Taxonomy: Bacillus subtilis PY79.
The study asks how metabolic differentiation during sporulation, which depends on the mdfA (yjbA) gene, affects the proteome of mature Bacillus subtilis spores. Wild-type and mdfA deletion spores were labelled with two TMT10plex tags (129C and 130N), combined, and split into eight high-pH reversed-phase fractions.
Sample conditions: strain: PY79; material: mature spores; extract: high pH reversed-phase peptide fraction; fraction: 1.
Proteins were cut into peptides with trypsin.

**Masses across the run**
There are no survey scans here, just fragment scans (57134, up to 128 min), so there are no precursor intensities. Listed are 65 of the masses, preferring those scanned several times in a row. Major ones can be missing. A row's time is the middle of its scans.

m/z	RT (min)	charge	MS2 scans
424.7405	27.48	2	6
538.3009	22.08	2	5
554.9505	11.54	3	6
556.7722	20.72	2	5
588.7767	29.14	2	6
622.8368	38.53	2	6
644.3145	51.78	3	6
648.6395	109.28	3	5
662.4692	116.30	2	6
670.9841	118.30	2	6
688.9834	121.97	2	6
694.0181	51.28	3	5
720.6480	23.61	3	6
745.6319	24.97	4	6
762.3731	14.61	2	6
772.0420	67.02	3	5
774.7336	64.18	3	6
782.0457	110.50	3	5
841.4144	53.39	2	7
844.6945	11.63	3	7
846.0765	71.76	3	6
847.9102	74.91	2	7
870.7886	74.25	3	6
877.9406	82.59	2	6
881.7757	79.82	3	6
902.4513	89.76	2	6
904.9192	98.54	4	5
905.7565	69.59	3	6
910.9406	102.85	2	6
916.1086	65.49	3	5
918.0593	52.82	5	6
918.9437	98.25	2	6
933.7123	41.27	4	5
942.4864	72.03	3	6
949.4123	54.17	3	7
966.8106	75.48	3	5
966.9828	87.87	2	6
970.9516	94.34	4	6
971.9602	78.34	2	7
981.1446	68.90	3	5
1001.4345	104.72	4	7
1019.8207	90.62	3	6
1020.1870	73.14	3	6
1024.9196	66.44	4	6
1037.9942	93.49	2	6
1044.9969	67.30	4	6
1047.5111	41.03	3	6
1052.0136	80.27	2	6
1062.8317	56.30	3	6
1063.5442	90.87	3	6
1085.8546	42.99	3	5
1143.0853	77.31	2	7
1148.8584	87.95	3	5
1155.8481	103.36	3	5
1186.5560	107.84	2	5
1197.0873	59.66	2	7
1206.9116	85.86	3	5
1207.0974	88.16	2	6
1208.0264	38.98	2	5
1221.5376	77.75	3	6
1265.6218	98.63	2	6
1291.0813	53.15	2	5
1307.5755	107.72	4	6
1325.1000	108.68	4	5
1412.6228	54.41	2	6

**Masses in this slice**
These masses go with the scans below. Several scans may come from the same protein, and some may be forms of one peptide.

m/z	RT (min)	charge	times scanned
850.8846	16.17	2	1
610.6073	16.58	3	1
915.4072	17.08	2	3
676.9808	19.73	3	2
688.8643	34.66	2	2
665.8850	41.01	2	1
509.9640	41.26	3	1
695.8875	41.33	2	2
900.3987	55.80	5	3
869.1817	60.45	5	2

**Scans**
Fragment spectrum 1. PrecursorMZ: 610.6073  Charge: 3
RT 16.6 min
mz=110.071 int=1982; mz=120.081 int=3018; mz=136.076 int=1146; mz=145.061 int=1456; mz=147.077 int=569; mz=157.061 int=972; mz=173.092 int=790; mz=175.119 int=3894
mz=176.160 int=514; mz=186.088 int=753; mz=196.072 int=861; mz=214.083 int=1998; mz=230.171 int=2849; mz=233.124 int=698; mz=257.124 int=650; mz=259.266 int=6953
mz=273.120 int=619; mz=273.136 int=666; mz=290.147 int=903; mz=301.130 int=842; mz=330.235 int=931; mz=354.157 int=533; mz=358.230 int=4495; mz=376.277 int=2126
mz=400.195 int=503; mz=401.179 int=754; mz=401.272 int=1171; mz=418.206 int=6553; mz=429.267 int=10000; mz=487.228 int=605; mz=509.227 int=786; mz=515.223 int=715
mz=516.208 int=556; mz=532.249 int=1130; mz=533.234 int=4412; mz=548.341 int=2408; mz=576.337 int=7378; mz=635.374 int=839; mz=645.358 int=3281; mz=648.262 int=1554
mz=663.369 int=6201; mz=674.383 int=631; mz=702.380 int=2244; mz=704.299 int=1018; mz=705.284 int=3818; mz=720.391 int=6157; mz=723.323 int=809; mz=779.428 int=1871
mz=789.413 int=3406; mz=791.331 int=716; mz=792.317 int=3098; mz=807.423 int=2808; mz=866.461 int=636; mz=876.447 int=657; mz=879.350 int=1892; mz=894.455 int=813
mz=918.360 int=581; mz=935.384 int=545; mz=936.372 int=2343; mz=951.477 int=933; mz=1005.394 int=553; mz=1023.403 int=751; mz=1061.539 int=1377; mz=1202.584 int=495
Likeliest peptide: (+229.16)-QAFSGSSGSSGDN(+0.98)QDR (high, 99%)
Labelled peaks:
- immonium F, 120.081
- SG internal, 145.061
- y1+, 175.119
- tag ion, 230.171
- y2-NH3+, 273.120
- y2+, 290.147
- a1+, 330.235
- b1+, 358.230
- y3-H2O+, 400.195
- y3-NH3+, 401.179
- a2+, 401.272
- y3+, 418.206
- b2+, 429.267
- y4-H2O+, 515.223
- y4-NH3+, 516.208
- y4+, 533.234
- a3+, 548.341
- b3+, 576.337
- a4+, 635.374
- b4-H2O+, 645.358
- y5+, 648.262
- b4+, 663.369
- b5-H2O+, 702.380
- y6+, 705.284
- b5+, 720.391
- a6+, 779.428
- b6-H2O+, 789.413
- y7+, 792.317
- b6+, 807.423
- a7+, 866.461
- b7-H2O+, 876.447
- y8+, 879.350
- b7+, 894.455
- y9-H2O+, 918.360
- y9+, 936.372
- b8+, 951.477
- y10-H2O+, 1005.394
- y10+, 1023.403

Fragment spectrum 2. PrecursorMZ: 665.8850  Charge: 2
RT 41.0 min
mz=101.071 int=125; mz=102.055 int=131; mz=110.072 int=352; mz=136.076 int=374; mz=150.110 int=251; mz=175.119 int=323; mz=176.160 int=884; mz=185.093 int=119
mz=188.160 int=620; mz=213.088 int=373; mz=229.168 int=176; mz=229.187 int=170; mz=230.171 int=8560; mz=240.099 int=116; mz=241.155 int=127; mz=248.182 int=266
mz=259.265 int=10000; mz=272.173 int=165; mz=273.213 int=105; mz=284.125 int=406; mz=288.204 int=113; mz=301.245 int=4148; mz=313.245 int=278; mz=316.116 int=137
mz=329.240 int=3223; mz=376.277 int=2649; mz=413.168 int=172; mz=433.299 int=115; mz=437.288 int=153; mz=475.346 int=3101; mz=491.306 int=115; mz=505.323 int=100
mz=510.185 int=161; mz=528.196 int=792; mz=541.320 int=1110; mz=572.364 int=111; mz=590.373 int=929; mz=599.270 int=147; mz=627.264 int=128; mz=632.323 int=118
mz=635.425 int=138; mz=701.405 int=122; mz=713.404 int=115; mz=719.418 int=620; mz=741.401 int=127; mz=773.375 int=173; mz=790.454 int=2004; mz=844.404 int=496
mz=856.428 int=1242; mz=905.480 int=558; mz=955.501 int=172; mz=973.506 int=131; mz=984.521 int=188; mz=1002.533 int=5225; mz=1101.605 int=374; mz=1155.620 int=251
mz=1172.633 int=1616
Likeliest peptide: (+229.16)-VPN(+0.98)AEDVK(+229.16) (high, 99%)
Labelled peaks:
- immonium E, 102.055
- PN(+0.98)-CO internal, 185.093
- PN(+0.98) internal, 213.088
- tag ion, 230.171
- PN(+0.98)A internal, 284.125
- a1+, 301.245
- N(+0.98)AE internal, 316.116
- b1+, 329.240
- y1+, 376.277
- PN(+0.98)AE internal, 413.168
- y2+, 475.346
- PN(+0.98)AED internal, 528.196
- b3+, 541.320
- y3-H2O+, 572.364
- y3+, 590.373
- PN(+0.98)AEDV internal, 627.264
- y4-H2O+, 701.405
- a5+, 713.404
- y4+, 719.418
- b5+, 741.401
- y5+, 790.454
- b6+, 856.428
- y6+, 905.480
- b7+, 955.501
- y7-H2O+, 984.521
- y7+, 1002.533

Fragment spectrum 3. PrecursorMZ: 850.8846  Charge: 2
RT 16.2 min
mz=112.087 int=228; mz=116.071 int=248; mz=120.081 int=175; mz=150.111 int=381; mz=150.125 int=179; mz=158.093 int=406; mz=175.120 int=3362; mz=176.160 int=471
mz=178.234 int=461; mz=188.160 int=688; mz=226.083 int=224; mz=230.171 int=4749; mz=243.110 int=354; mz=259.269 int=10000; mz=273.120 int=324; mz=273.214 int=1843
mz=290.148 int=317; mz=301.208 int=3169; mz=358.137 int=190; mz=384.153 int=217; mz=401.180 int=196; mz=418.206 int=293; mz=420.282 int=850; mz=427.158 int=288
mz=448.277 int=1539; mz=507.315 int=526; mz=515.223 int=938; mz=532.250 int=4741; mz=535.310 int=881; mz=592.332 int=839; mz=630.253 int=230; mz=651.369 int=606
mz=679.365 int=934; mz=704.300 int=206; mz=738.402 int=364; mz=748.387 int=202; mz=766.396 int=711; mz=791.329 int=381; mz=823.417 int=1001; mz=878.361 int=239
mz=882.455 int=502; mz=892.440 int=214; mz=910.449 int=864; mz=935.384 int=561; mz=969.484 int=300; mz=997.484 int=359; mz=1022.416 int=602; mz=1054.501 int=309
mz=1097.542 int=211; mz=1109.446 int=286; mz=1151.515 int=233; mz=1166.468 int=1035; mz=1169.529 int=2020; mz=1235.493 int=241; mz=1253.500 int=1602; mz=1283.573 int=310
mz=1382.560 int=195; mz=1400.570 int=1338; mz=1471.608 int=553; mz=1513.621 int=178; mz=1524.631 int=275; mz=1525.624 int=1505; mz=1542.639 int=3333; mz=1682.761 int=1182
Compared with scan 1, the neutral mass is about 129.05 Da lighter. Recurring here: scan 1's y1+, y2+ and y3+.
Likeliest peptide: (+229.16)-AFSGSSGSSGDNQDR (high, 99%)
Labelled peaks:
- immonium R-NH3, 112.087
- immonium F, 120.081
- y1-NH3+, 158.093
- y1+, 175.120
- tag ion, 230.171
- NQ internal, 243.110
- y2-NH3+, 273.120
- a1+, 273.214
- y2+, 290.148
- b1+, 301.208
- DNQ internal, 358.137
- y3-NH3+, 401.180
- y3+, 418.206
- a2+, 420.282
- b2+, 448.277
- a3+, 507.315
- y4-NH3+, 515.223
- y4+, 532.250
- b3+, 535.310
- b4+, 592.332
- y5-NH3+, 630.253
- a5+, 651.369
- b5+, 679.365
- y6+, 704.300
- a6+, 738.402
- b6-H2O+, 748.387
- b6+, 766.396
- y7+, 791.329
- b7+, 823.417
- y8+, 878.361
- a8+, 882.455
- b8-H2O+, 892.440
- b8+, 910.449
- y9+, 935.384
- a9+, 969.484
- b9+, 997.484
- y10+, 1022.416
- b10+, 1054.501
- y11+, 1109.446
- b11-H2O+, 1151.515
- y12+, 1166.468
- b11+, 1169.529
- y13-H2O+, 1235.493
- y13+, 1253.500
- b12+, 1283.573
- y14-H2O+, 1382.560
- y14+, 1400.570

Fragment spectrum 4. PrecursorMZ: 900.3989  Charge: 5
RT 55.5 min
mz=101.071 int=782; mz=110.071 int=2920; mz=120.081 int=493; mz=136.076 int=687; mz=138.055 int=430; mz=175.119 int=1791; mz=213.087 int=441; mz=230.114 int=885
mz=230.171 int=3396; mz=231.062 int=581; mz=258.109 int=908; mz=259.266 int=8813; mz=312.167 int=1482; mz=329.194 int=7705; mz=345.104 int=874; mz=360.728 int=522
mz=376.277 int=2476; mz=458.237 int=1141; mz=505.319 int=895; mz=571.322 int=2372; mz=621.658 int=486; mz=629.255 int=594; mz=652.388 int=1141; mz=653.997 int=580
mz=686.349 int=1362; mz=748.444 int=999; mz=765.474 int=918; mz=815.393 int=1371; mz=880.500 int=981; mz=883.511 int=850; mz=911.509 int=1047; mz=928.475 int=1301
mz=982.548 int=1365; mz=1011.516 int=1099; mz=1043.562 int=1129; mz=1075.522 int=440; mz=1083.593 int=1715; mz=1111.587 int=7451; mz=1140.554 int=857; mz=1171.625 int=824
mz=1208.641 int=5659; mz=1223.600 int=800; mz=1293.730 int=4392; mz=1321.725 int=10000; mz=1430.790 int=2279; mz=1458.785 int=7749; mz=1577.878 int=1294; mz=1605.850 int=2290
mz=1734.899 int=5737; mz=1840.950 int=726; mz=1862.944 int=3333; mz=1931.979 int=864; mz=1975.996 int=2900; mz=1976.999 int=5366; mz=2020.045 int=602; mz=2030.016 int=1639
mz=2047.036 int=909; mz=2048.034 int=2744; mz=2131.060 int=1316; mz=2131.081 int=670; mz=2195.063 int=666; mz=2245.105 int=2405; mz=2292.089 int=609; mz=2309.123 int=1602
Likeliest peptide: (+229.16)-RQPHYAEPIHFEQNAMNVMDDNT(+79.97)MMEMLEDLEPGR (high, 99%)
Labelled peaks:
- immonium Q, 101.071
- immonium H, 110.071
- immonium F, 120.081
- immonium Y, 136.076
- y1+, 175.119
- EQ-CO internal, 230.114
- tag ion, 230.171
- DD internal, 231.062
- EQ internal, 258.109
- y3-NH3+, 312.167
- y3+, 329.194
- DDN internal, 345.104
- y4+, 458.237
- y5+, 571.322
- b13+++, 621.658
- y6+, 686.349
- b4+, 748.444
- y7+, 815.393
- a5+, 883.511
- b5+, 911.509
- y8+, 928.475
- b6+, 982.548
- a7+, 1083.593
- b7+, 1111.587
- b8+, 1208.641
- a9+, 1293.730
- b9+, 1321.725
- a10+, 1430.790
- b10+, 1458.785
- b11+, 1605.850
- b12+, 1734.899
- b13+, 1862.944
- b14+, 1976.999
- a15+, 2020.045
- b15-H2O+, 2030.016
- b15+, 2048.034

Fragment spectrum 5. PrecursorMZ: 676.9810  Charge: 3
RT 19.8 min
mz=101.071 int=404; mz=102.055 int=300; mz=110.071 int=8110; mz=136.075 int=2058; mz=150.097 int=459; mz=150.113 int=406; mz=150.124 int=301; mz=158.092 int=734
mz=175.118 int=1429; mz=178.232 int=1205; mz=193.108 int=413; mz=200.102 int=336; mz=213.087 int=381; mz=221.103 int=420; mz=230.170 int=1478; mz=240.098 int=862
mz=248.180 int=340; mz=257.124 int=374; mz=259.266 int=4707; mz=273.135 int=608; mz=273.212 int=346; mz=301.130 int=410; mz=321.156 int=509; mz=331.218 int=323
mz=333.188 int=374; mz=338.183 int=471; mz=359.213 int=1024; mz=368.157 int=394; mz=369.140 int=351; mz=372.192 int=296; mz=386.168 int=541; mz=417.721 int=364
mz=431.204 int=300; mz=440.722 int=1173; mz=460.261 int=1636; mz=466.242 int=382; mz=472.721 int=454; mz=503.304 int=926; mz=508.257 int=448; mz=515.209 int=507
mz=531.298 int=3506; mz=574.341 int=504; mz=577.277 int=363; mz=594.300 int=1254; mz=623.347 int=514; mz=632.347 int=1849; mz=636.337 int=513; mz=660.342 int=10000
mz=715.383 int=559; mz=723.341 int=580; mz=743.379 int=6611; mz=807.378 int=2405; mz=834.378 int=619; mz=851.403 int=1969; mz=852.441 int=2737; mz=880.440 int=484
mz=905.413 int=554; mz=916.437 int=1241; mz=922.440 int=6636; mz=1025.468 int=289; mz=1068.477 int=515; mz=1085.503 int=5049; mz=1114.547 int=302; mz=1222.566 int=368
Likeliest peptide: (+229.16)-ETAEM(+15.99)HYAQEQQYR (high, 99%)
Labelled peaks:
- immonium Q, 101.071
- immonium E, 102.055
- immonium H, 110.071
- immonium Y, 136.075
- y1-NH3+, 158.092
- y1+, 175.118
- AQ internal, 200.102
- tag ion, 230.170
- QQ internal, 257.124
- HY-CO internal, 273.135
- HY internal, 301.130
- y2-NH3+, 321.156
- a1+, 331.218
- y2+, 338.183
- b1+, 359.213
- QEQ-H2O internal, 368.157
- QEQ internal, 386.168
- b2+, 460.261
- y3+, 466.242
- b6++, 472.721
- a3+, 503.304
- b3+, 531.298
- y4-NH3+, 577.277
- y4+, 594.300
- a4+, 632.347
- b4+, 660.342
- y5+, 723.341
- b5-CH4SO+, 743.379
- b5+, 807.378
- y6-NH3+, 834.378
- y6+, 851.403
- b6-CH4SO+, 880.440
- y7-NH3+, 905.413
- y7+, 922.440
- y8-NH3+, 1068.477
- y8+, 1085.503
- y9+, 1222.566

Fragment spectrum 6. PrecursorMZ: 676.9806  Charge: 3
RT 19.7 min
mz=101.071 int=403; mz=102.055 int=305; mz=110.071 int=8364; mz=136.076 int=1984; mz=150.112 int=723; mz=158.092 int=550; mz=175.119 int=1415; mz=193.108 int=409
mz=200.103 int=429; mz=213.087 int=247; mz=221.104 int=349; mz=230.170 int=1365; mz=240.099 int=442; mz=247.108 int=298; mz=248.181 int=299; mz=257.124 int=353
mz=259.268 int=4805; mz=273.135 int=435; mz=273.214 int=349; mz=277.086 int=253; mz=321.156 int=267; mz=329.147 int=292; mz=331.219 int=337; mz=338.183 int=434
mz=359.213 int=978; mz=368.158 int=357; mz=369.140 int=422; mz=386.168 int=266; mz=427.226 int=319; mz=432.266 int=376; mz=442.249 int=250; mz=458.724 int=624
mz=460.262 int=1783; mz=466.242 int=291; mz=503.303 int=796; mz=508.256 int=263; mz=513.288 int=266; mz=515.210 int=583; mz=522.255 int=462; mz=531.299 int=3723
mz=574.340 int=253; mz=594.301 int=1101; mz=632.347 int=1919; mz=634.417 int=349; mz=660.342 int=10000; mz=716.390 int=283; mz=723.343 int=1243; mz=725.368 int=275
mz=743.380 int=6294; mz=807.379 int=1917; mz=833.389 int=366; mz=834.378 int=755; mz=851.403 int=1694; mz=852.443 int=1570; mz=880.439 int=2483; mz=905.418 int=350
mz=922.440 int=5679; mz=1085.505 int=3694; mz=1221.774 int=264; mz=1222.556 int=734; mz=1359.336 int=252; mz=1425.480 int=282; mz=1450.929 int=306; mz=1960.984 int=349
Same precursor as scan 5 and at about the same time. Recurring here: that scan's y2+, y3+, y4+, y5+, y6+, y7+, y8+ and y9+.
Likeliest peptide: (+229.16)-ETAEM(+15.99)HYAQEQQYR (high, 99%)
Labelled peaks:
- immonium Q, 101.071
- immonium E, 102.055
- immonium H, 110.071
- immonium Y, 136.076
- y1-NH3+, 158.092
- y1+, 175.119
- AQ internal, 200.103
- tag ion, 230.170
- QQ internal, 257.124
- EM(+15.99) internal, 277.086
- y2-NH3+, 321.156
- AQE internal, 329.147
- a1+, 331.219
- y2+, 338.183
- b1+, 359.213
- QEQ-H2O internal, 368.158
- QEQ internal, 386.168
- a2+, 432.266
- b2-H2O+, 442.249
- b2+, 460.262
- y3+, 466.242
- a3+, 503.303
- b3-H2O+, 513.288
- b3+, 531.299
- y4+, 594.301
- a4+, 632.347
- b4+, 660.342
- y5+, 723.343
- b5-CH4SO+, 743.380
- b5+, 807.379
- y6-H2O+, 833.389
- y6-NH3+, 834.378
- y6+, 851.403
- b6-CH4SO+, 880.439
- y7-NH3+, 905.418
- y7+, 922.440
- y8+, 1085.505
- y9+, 1222.556

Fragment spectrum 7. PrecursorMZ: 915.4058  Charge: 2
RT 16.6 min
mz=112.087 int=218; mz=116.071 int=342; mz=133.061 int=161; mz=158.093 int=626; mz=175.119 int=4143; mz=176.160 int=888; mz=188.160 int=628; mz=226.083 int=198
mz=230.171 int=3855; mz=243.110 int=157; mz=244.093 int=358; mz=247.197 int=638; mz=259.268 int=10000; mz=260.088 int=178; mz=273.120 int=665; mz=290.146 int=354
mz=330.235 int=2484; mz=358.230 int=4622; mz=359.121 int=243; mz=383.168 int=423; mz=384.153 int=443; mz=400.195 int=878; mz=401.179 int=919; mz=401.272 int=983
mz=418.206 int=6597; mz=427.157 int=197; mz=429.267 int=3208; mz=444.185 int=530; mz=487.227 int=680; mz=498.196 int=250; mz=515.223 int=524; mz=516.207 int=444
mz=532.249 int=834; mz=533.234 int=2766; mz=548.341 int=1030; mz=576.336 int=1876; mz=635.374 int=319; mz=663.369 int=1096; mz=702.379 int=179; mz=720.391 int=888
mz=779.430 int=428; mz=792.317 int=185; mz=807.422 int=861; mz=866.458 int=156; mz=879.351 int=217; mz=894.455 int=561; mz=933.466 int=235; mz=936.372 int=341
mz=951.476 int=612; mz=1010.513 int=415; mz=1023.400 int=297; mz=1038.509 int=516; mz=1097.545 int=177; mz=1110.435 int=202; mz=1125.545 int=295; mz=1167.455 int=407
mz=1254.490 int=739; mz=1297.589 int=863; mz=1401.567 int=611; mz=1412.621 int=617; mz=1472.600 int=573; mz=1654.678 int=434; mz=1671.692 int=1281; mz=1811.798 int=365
The same neutral mass as scan 1, at another charge and at about the same time. Shared peaks include scan 1's y1+, y2+, y3+, y4+, y7+, y8+, y9+ and y10+.
Likeliest peptide: (+229.16)-QAFSGSSGSSGDN(+0.98)QDR (high, 99%)
Labelled peaks:
- immonium R-NH3, 112.087
- y1-NH3+, 158.093
- y1+, 175.119
- tag ion, 230.171
- N(+0.98)Q internal, 244.093
- SGD internal, 260.088
- y2-NH3+, 273.120
- y2+, 290.146
- a1+, 330.235
- b1+, 358.230
- DN(+0.98)Q internal, 359.121
- y3-H2O+, 400.195
- y3-NH3+, 401.179
- a2+, 401.272
- y3+, 418.206
- b2+, 429.267
- y4-H2O+, 515.223
- y4-NH3+, 516.207
- y4+, 533.234
- a3+, 548.341
- b3+, 576.336
- a4+, 635.374
- b4+, 663.369
- b5-H2O+, 702.379
- b5+, 720.391
- a6+, 779.430
- y7+, 792.317
- b6+, 807.422
- a7+, 866.458
- y8+, 879.351
- b7+, 894.455
- b8-H2O+, 933.466
- y9+, 936.372
- b8+, 951.476
- a9+, 1010.513
- y10+, 1023.400
- b9+, 1038.509
- a10+, 1097.545
- y11+, 1110.435
- b10+, 1125.545
- y12+, 1167.455
- y13+, 1254.490
- b12+, 1297.589
- y14+, 1401.567
- b13+, 1412.621
- y15+, 1472.600

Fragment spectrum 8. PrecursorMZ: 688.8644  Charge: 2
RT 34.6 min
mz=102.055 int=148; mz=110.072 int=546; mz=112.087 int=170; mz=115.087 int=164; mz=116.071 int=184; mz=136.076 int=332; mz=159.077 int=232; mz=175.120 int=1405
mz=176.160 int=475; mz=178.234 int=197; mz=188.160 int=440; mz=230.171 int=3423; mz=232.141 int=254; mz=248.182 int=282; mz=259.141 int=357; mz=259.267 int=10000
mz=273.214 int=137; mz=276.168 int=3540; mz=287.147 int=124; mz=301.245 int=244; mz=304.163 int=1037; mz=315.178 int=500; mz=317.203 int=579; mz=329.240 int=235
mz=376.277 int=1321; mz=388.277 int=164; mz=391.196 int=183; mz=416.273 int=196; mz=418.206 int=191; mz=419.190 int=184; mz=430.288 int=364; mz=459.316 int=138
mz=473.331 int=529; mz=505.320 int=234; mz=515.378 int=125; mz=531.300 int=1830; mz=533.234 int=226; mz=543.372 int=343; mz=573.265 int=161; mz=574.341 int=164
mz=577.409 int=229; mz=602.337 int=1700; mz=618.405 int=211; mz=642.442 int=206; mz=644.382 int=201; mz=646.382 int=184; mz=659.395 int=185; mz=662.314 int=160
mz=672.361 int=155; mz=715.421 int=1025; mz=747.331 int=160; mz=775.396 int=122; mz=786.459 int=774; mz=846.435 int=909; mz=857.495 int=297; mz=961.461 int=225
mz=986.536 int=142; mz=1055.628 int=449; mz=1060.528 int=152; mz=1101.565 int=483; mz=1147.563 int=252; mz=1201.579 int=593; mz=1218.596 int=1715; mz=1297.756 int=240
Likeliest peptide: (+229.16)-SVDAIAAEDTR (high, 99%)
Labelled peaks:
- immonium E, 102.055
- immonium R-NH3, 112.087
- y1+, 175.120
- tag ion, 230.171
- y2-NH3+, 259.141
- y2+, 276.168
- b1+, 317.203
- a2+, 388.277
- y3+, 391.196
- b2+, 416.273
- b3+, 531.300
- y5-H2O+, 573.265
- a4+, 574.341
- b4+, 602.337
- y6+, 662.314
- b5+, 715.421
- y7+, 775.396
- b6+, 786.459
- y8+, 846.435
- b7+, 857.495
- y9+, 961.461
- b8+, 986.536
- y10+, 1060.528
- b9+, 1101.565

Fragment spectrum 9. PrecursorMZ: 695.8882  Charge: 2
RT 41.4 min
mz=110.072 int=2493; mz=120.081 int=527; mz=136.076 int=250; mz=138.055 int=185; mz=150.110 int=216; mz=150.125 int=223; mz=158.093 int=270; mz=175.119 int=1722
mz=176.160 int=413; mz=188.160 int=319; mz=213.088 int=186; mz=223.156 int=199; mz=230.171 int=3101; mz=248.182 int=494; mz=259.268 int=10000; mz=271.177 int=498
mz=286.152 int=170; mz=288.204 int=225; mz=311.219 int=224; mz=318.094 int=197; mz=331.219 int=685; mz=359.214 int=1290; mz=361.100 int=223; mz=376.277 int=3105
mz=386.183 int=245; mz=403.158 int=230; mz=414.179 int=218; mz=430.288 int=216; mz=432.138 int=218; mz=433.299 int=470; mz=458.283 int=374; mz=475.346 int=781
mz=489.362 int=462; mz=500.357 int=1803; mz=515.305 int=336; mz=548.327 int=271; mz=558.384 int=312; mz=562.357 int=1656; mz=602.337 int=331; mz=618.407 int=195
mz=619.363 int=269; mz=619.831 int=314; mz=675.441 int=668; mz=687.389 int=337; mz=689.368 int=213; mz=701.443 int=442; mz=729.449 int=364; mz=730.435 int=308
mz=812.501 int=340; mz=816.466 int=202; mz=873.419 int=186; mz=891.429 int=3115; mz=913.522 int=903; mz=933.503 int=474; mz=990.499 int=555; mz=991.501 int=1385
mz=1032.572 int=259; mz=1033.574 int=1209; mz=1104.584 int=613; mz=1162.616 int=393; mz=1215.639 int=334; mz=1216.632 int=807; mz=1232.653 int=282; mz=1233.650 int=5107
Likeliest peptide: (+229.16)-EVGSSSDVIIR (high, 99%)
Labelled peaks:
- y1-NH3+, 158.093
- y1+, 175.119
- tag ion, 230.171
- y2-NH3+, 271.177
- y2+, 288.204
- a1+, 331.219
- b1+, 359.214
- a2+, 430.288
- b2+, 458.283
- y4+, 500.357
- b3+, 515.305
- b4+, 602.337
- b5+, 689.368
- b7-H2O+, 873.419
- b7+, 891.429
- y9+, 933.503
- b8+, 990.499
- y10+, 1032.572

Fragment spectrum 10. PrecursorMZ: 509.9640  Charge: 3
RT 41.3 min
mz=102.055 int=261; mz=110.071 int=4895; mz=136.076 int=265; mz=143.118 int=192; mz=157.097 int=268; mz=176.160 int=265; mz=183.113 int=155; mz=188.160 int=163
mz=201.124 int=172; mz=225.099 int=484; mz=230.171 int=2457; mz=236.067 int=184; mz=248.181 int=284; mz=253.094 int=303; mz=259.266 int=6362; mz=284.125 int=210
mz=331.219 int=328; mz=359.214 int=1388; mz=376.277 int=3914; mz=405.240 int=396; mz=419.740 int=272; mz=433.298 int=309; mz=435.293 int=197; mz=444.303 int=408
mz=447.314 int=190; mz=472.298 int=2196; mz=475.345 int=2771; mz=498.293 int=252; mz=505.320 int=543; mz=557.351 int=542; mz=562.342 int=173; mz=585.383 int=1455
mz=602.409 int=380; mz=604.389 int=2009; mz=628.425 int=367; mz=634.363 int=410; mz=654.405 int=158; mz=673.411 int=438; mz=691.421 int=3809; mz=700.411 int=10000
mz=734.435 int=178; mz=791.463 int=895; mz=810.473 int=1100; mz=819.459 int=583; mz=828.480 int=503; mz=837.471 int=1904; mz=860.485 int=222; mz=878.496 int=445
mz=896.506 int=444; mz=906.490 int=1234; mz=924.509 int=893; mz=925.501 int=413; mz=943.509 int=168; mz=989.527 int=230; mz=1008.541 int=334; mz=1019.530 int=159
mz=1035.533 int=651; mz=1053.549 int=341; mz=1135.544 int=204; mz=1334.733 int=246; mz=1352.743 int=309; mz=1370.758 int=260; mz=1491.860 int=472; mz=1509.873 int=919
Likeliest peptide: (+229.16)-ELLDHSEVK(+229.16) (high, 99%)
Labelled peaks:
- immonium E, 102.055
- immonium H, 110.071
- HS internal, 225.099
- tag ion, 230.171
- DH internal, 253.094
- a1+, 331.219
- b1+, 359.214
- y1+, 376.277
- a2+, 444.303
- b2+, 472.298
- y2+, 475.345
- b3+, 585.383
- y3+, 604.389
- y4-H2O+, 673.411
- y4+, 691.421
- b4+, 700.411
- y5-H2O+, 810.473
- b5-H2O+, 819.459
- y5+, 828.480
- b5+, 837.471
- a6+, 896.506
- b6-H2O+, 906.490
- b6+, 924.509
- y6-H2O+, 925.501
- y6+, 943.509
- b7-H2O+, 1035.533
- b7+, 1053.549

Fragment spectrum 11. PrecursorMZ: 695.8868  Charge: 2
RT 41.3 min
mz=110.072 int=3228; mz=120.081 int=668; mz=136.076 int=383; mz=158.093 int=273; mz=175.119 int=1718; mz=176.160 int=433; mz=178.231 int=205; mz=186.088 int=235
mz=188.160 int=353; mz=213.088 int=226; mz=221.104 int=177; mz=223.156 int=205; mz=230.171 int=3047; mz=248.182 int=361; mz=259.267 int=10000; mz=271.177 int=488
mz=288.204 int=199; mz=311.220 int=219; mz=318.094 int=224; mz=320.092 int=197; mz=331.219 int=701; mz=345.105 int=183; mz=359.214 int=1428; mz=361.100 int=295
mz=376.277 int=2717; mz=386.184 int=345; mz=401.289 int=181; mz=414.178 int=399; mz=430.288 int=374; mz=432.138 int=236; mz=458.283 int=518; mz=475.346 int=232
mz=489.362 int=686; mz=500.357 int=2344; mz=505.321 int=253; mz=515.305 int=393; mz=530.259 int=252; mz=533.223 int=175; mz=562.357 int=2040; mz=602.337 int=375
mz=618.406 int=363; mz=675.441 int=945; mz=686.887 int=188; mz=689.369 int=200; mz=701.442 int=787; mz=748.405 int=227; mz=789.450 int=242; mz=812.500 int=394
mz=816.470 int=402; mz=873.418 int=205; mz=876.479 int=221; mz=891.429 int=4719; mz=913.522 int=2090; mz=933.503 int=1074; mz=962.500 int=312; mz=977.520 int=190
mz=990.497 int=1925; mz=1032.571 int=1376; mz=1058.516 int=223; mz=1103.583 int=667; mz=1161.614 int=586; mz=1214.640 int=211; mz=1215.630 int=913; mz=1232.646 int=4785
The same precursor as scan 9 and at about the same time. Shared peaks include that scan's b5+, b7+, b8+, y1+, y2+, y4+, y9+ and y10+.
Likeliest peptide: (+229.16)-EVGSSSDVIIR (high, 99%)
Labelled peaks:
- y1-NH3+, 158.093
- y1+, 175.119
- tag ion, 230.171
- y2-NH3+, 271.177
- y2+, 288.204
- a1+, 331.219
- b1+, 359.214
- y3+, 401.289
- a2+, 430.288
- b2+, 458.283
- y4+, 500.357
- b3+, 515.305
- b4+, 602.337
- p-H2O++, 686.887
- b5+, 689.369
- y7+, 789.450
- b7-H2O+, 873.418
- y8+, 876.479
- b7+, 891.429
- y9+, 933.503
- a8+, 962.500
- b8+, 990.497
- y10+, 1032.571
- b9+, 1103.583

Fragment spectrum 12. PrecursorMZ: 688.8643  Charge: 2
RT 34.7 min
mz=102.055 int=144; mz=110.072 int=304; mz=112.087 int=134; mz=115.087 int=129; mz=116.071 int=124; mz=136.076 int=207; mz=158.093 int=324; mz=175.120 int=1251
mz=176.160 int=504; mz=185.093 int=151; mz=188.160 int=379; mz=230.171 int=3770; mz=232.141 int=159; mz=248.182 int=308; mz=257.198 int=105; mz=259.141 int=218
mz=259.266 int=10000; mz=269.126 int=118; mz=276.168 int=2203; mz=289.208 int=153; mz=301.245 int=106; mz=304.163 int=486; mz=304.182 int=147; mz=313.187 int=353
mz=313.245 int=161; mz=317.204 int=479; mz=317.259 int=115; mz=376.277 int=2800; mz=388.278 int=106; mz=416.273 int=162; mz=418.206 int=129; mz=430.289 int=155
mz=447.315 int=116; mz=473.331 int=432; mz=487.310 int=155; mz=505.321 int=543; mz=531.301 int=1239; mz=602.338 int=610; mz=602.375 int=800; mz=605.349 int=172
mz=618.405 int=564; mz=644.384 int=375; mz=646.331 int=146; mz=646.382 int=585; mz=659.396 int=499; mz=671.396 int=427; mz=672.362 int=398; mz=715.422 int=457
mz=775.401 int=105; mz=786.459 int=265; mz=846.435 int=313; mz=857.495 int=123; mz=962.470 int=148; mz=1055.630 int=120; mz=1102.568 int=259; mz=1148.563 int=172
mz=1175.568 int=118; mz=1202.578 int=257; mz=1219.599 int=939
Same precursor as scan 8 and at about the same time. The peaks in common include that scan's b4+, b5+, b6+, b7+, y1+, y2+, y7+ and y8+.
Likeliest peptide: (+229.16)-SVDAIAAEDTR (high, 99%)
Labelled peaks:
- immonium E, 102.055
- immonium R-NH3, 112.087
- y1-NH3+, 158.093
- y1+, 175.120
- tag ion, 230.171
- y2-NH3+, 259.141
- y2+, 276.168
- a1+, 289.208
- b1+, 317.204
- a2+, 388.278
- b2+, 416.273
- b3+, 531.301
- b4+, 602.338
- b5+, 715.422
- y7+, 775.401
- b6+, 786.459
- y8+, 846.435
- b7+, 857.495

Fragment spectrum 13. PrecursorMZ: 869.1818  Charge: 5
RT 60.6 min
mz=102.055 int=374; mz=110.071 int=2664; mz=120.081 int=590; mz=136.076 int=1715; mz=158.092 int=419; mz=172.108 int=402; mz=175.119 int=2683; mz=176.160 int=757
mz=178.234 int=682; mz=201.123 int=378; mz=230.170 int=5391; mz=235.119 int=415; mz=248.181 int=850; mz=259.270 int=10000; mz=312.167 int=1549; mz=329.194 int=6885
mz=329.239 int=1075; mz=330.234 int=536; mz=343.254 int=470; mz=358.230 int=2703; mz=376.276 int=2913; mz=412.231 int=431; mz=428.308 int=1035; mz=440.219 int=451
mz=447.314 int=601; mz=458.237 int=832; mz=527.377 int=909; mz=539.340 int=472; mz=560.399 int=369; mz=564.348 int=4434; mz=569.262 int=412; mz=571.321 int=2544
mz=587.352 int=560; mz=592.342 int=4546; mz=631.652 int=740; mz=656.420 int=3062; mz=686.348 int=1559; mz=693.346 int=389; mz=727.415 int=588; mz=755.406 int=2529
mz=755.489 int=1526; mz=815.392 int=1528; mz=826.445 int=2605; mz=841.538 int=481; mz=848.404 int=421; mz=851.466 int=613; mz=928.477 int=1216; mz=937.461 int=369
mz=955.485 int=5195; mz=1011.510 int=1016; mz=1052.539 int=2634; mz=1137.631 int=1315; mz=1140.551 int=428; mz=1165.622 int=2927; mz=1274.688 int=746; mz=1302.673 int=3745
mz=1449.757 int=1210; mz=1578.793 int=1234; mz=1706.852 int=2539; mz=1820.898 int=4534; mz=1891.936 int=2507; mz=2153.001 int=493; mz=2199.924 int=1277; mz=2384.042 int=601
Relative to scan 4, the neutral mass is about 156.09 Da lighter. Shared peaks include scan 4's y1+, y3+, y4+, y5+, y6+, y7+ and y8+. Shifted by that mass: scan 4's b5+ to 755.406 (b4+ here), b6+ to 826.445 (b5+ here), b7+ to 955.485 (b6+ here), b8+ to 1052.539 (b7+ here), b9+ to 1165.622 (b8+ here).
Likeliest peptide: (+229.16)-QPHYAEPIHFEQNAMNVMDDNT(+79.97)MMEMLEDLEPGR (high, 99%)
Labelled peaks:
- immonium E, 102.055
- immonium H, 110.071
- immonium F, 120.081
- immonium Y, 136.076
- y1-NH3+, 158.092
- y1+, 175.119
- tag ion, 230.170
- PH internal, 235.119
- y3-NH3+, 312.167
- y3+, 329.194
- a1+, 330.234
- b1+, 358.230
- y4+, 458.237
- a3+, 564.348
- y5+, 571.321
- b3+, 592.342
- y6+, 686.348
- a4+, 727.415
- b4+, 755.406
- y7+, 815.392
- b5+, 826.445
- y8+, 928.477
- b6+, 955.485
- b7+, 1052.539
- a8+, 1137.631
- b8+, 1165.622
- a9+, 1274.688
- b9+, 1302.673
- b10+, 1449.757
- b11+, 1578.793
- b12+, 1706.852
- b13+, 1820.898
- b14+, 1891.936

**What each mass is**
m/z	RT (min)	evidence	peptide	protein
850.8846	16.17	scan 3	(+229.16)-AFSGSSGSSGDNQDR	yhcM
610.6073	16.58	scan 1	(+229.16)-QAFSGSSGSSGDN(+0.98)QDR	yhcM
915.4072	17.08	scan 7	(+229.16)-QAFSGSSGSSGDN(+0.98)QDR	yhcM
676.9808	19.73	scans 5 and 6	(+229.16)-ETAEM(+15.99)HYAQEQQYR	yfkD
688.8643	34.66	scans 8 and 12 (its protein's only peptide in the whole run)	(+229.16)-SVDAIAAEDTR	rsmI (rests on one peptide)
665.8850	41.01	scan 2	(+229.16)-VPN(+0.98)AEDVK(+229.16)	yfkD
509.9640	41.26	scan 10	(+229.16)-ELLDHSEVK(+229.16)	yfkD
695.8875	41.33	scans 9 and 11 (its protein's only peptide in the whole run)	(+229.16)-EVGSSSDVIIR	gerKA (rests on one peptide)
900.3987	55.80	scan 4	(+229.16)-RQPHYAEPIHFEQNAMNVMDDNT(+79.97)MMEMLEDLEPGR	yhcM
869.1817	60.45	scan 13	(+229.16)-QPHYAEPIHFEQNAMNVMDDNT(+79.97)MMEMLEDLEPGR	yhcM

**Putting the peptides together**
- Scans 1, 3, 4, 7 and 13: 4 peptides of Uncharacterized protein YhcM (yhcM, P54597). These scans cover residues 62-77 and 117-151 of its 151 residues.
- Scans 2, 5, 6 and 10: 3 peptides of Uncharacterized protein YfkD (yfkD, O34579). These scans cover residues 63-71, 134-147 and 156-163 of its 264 residues.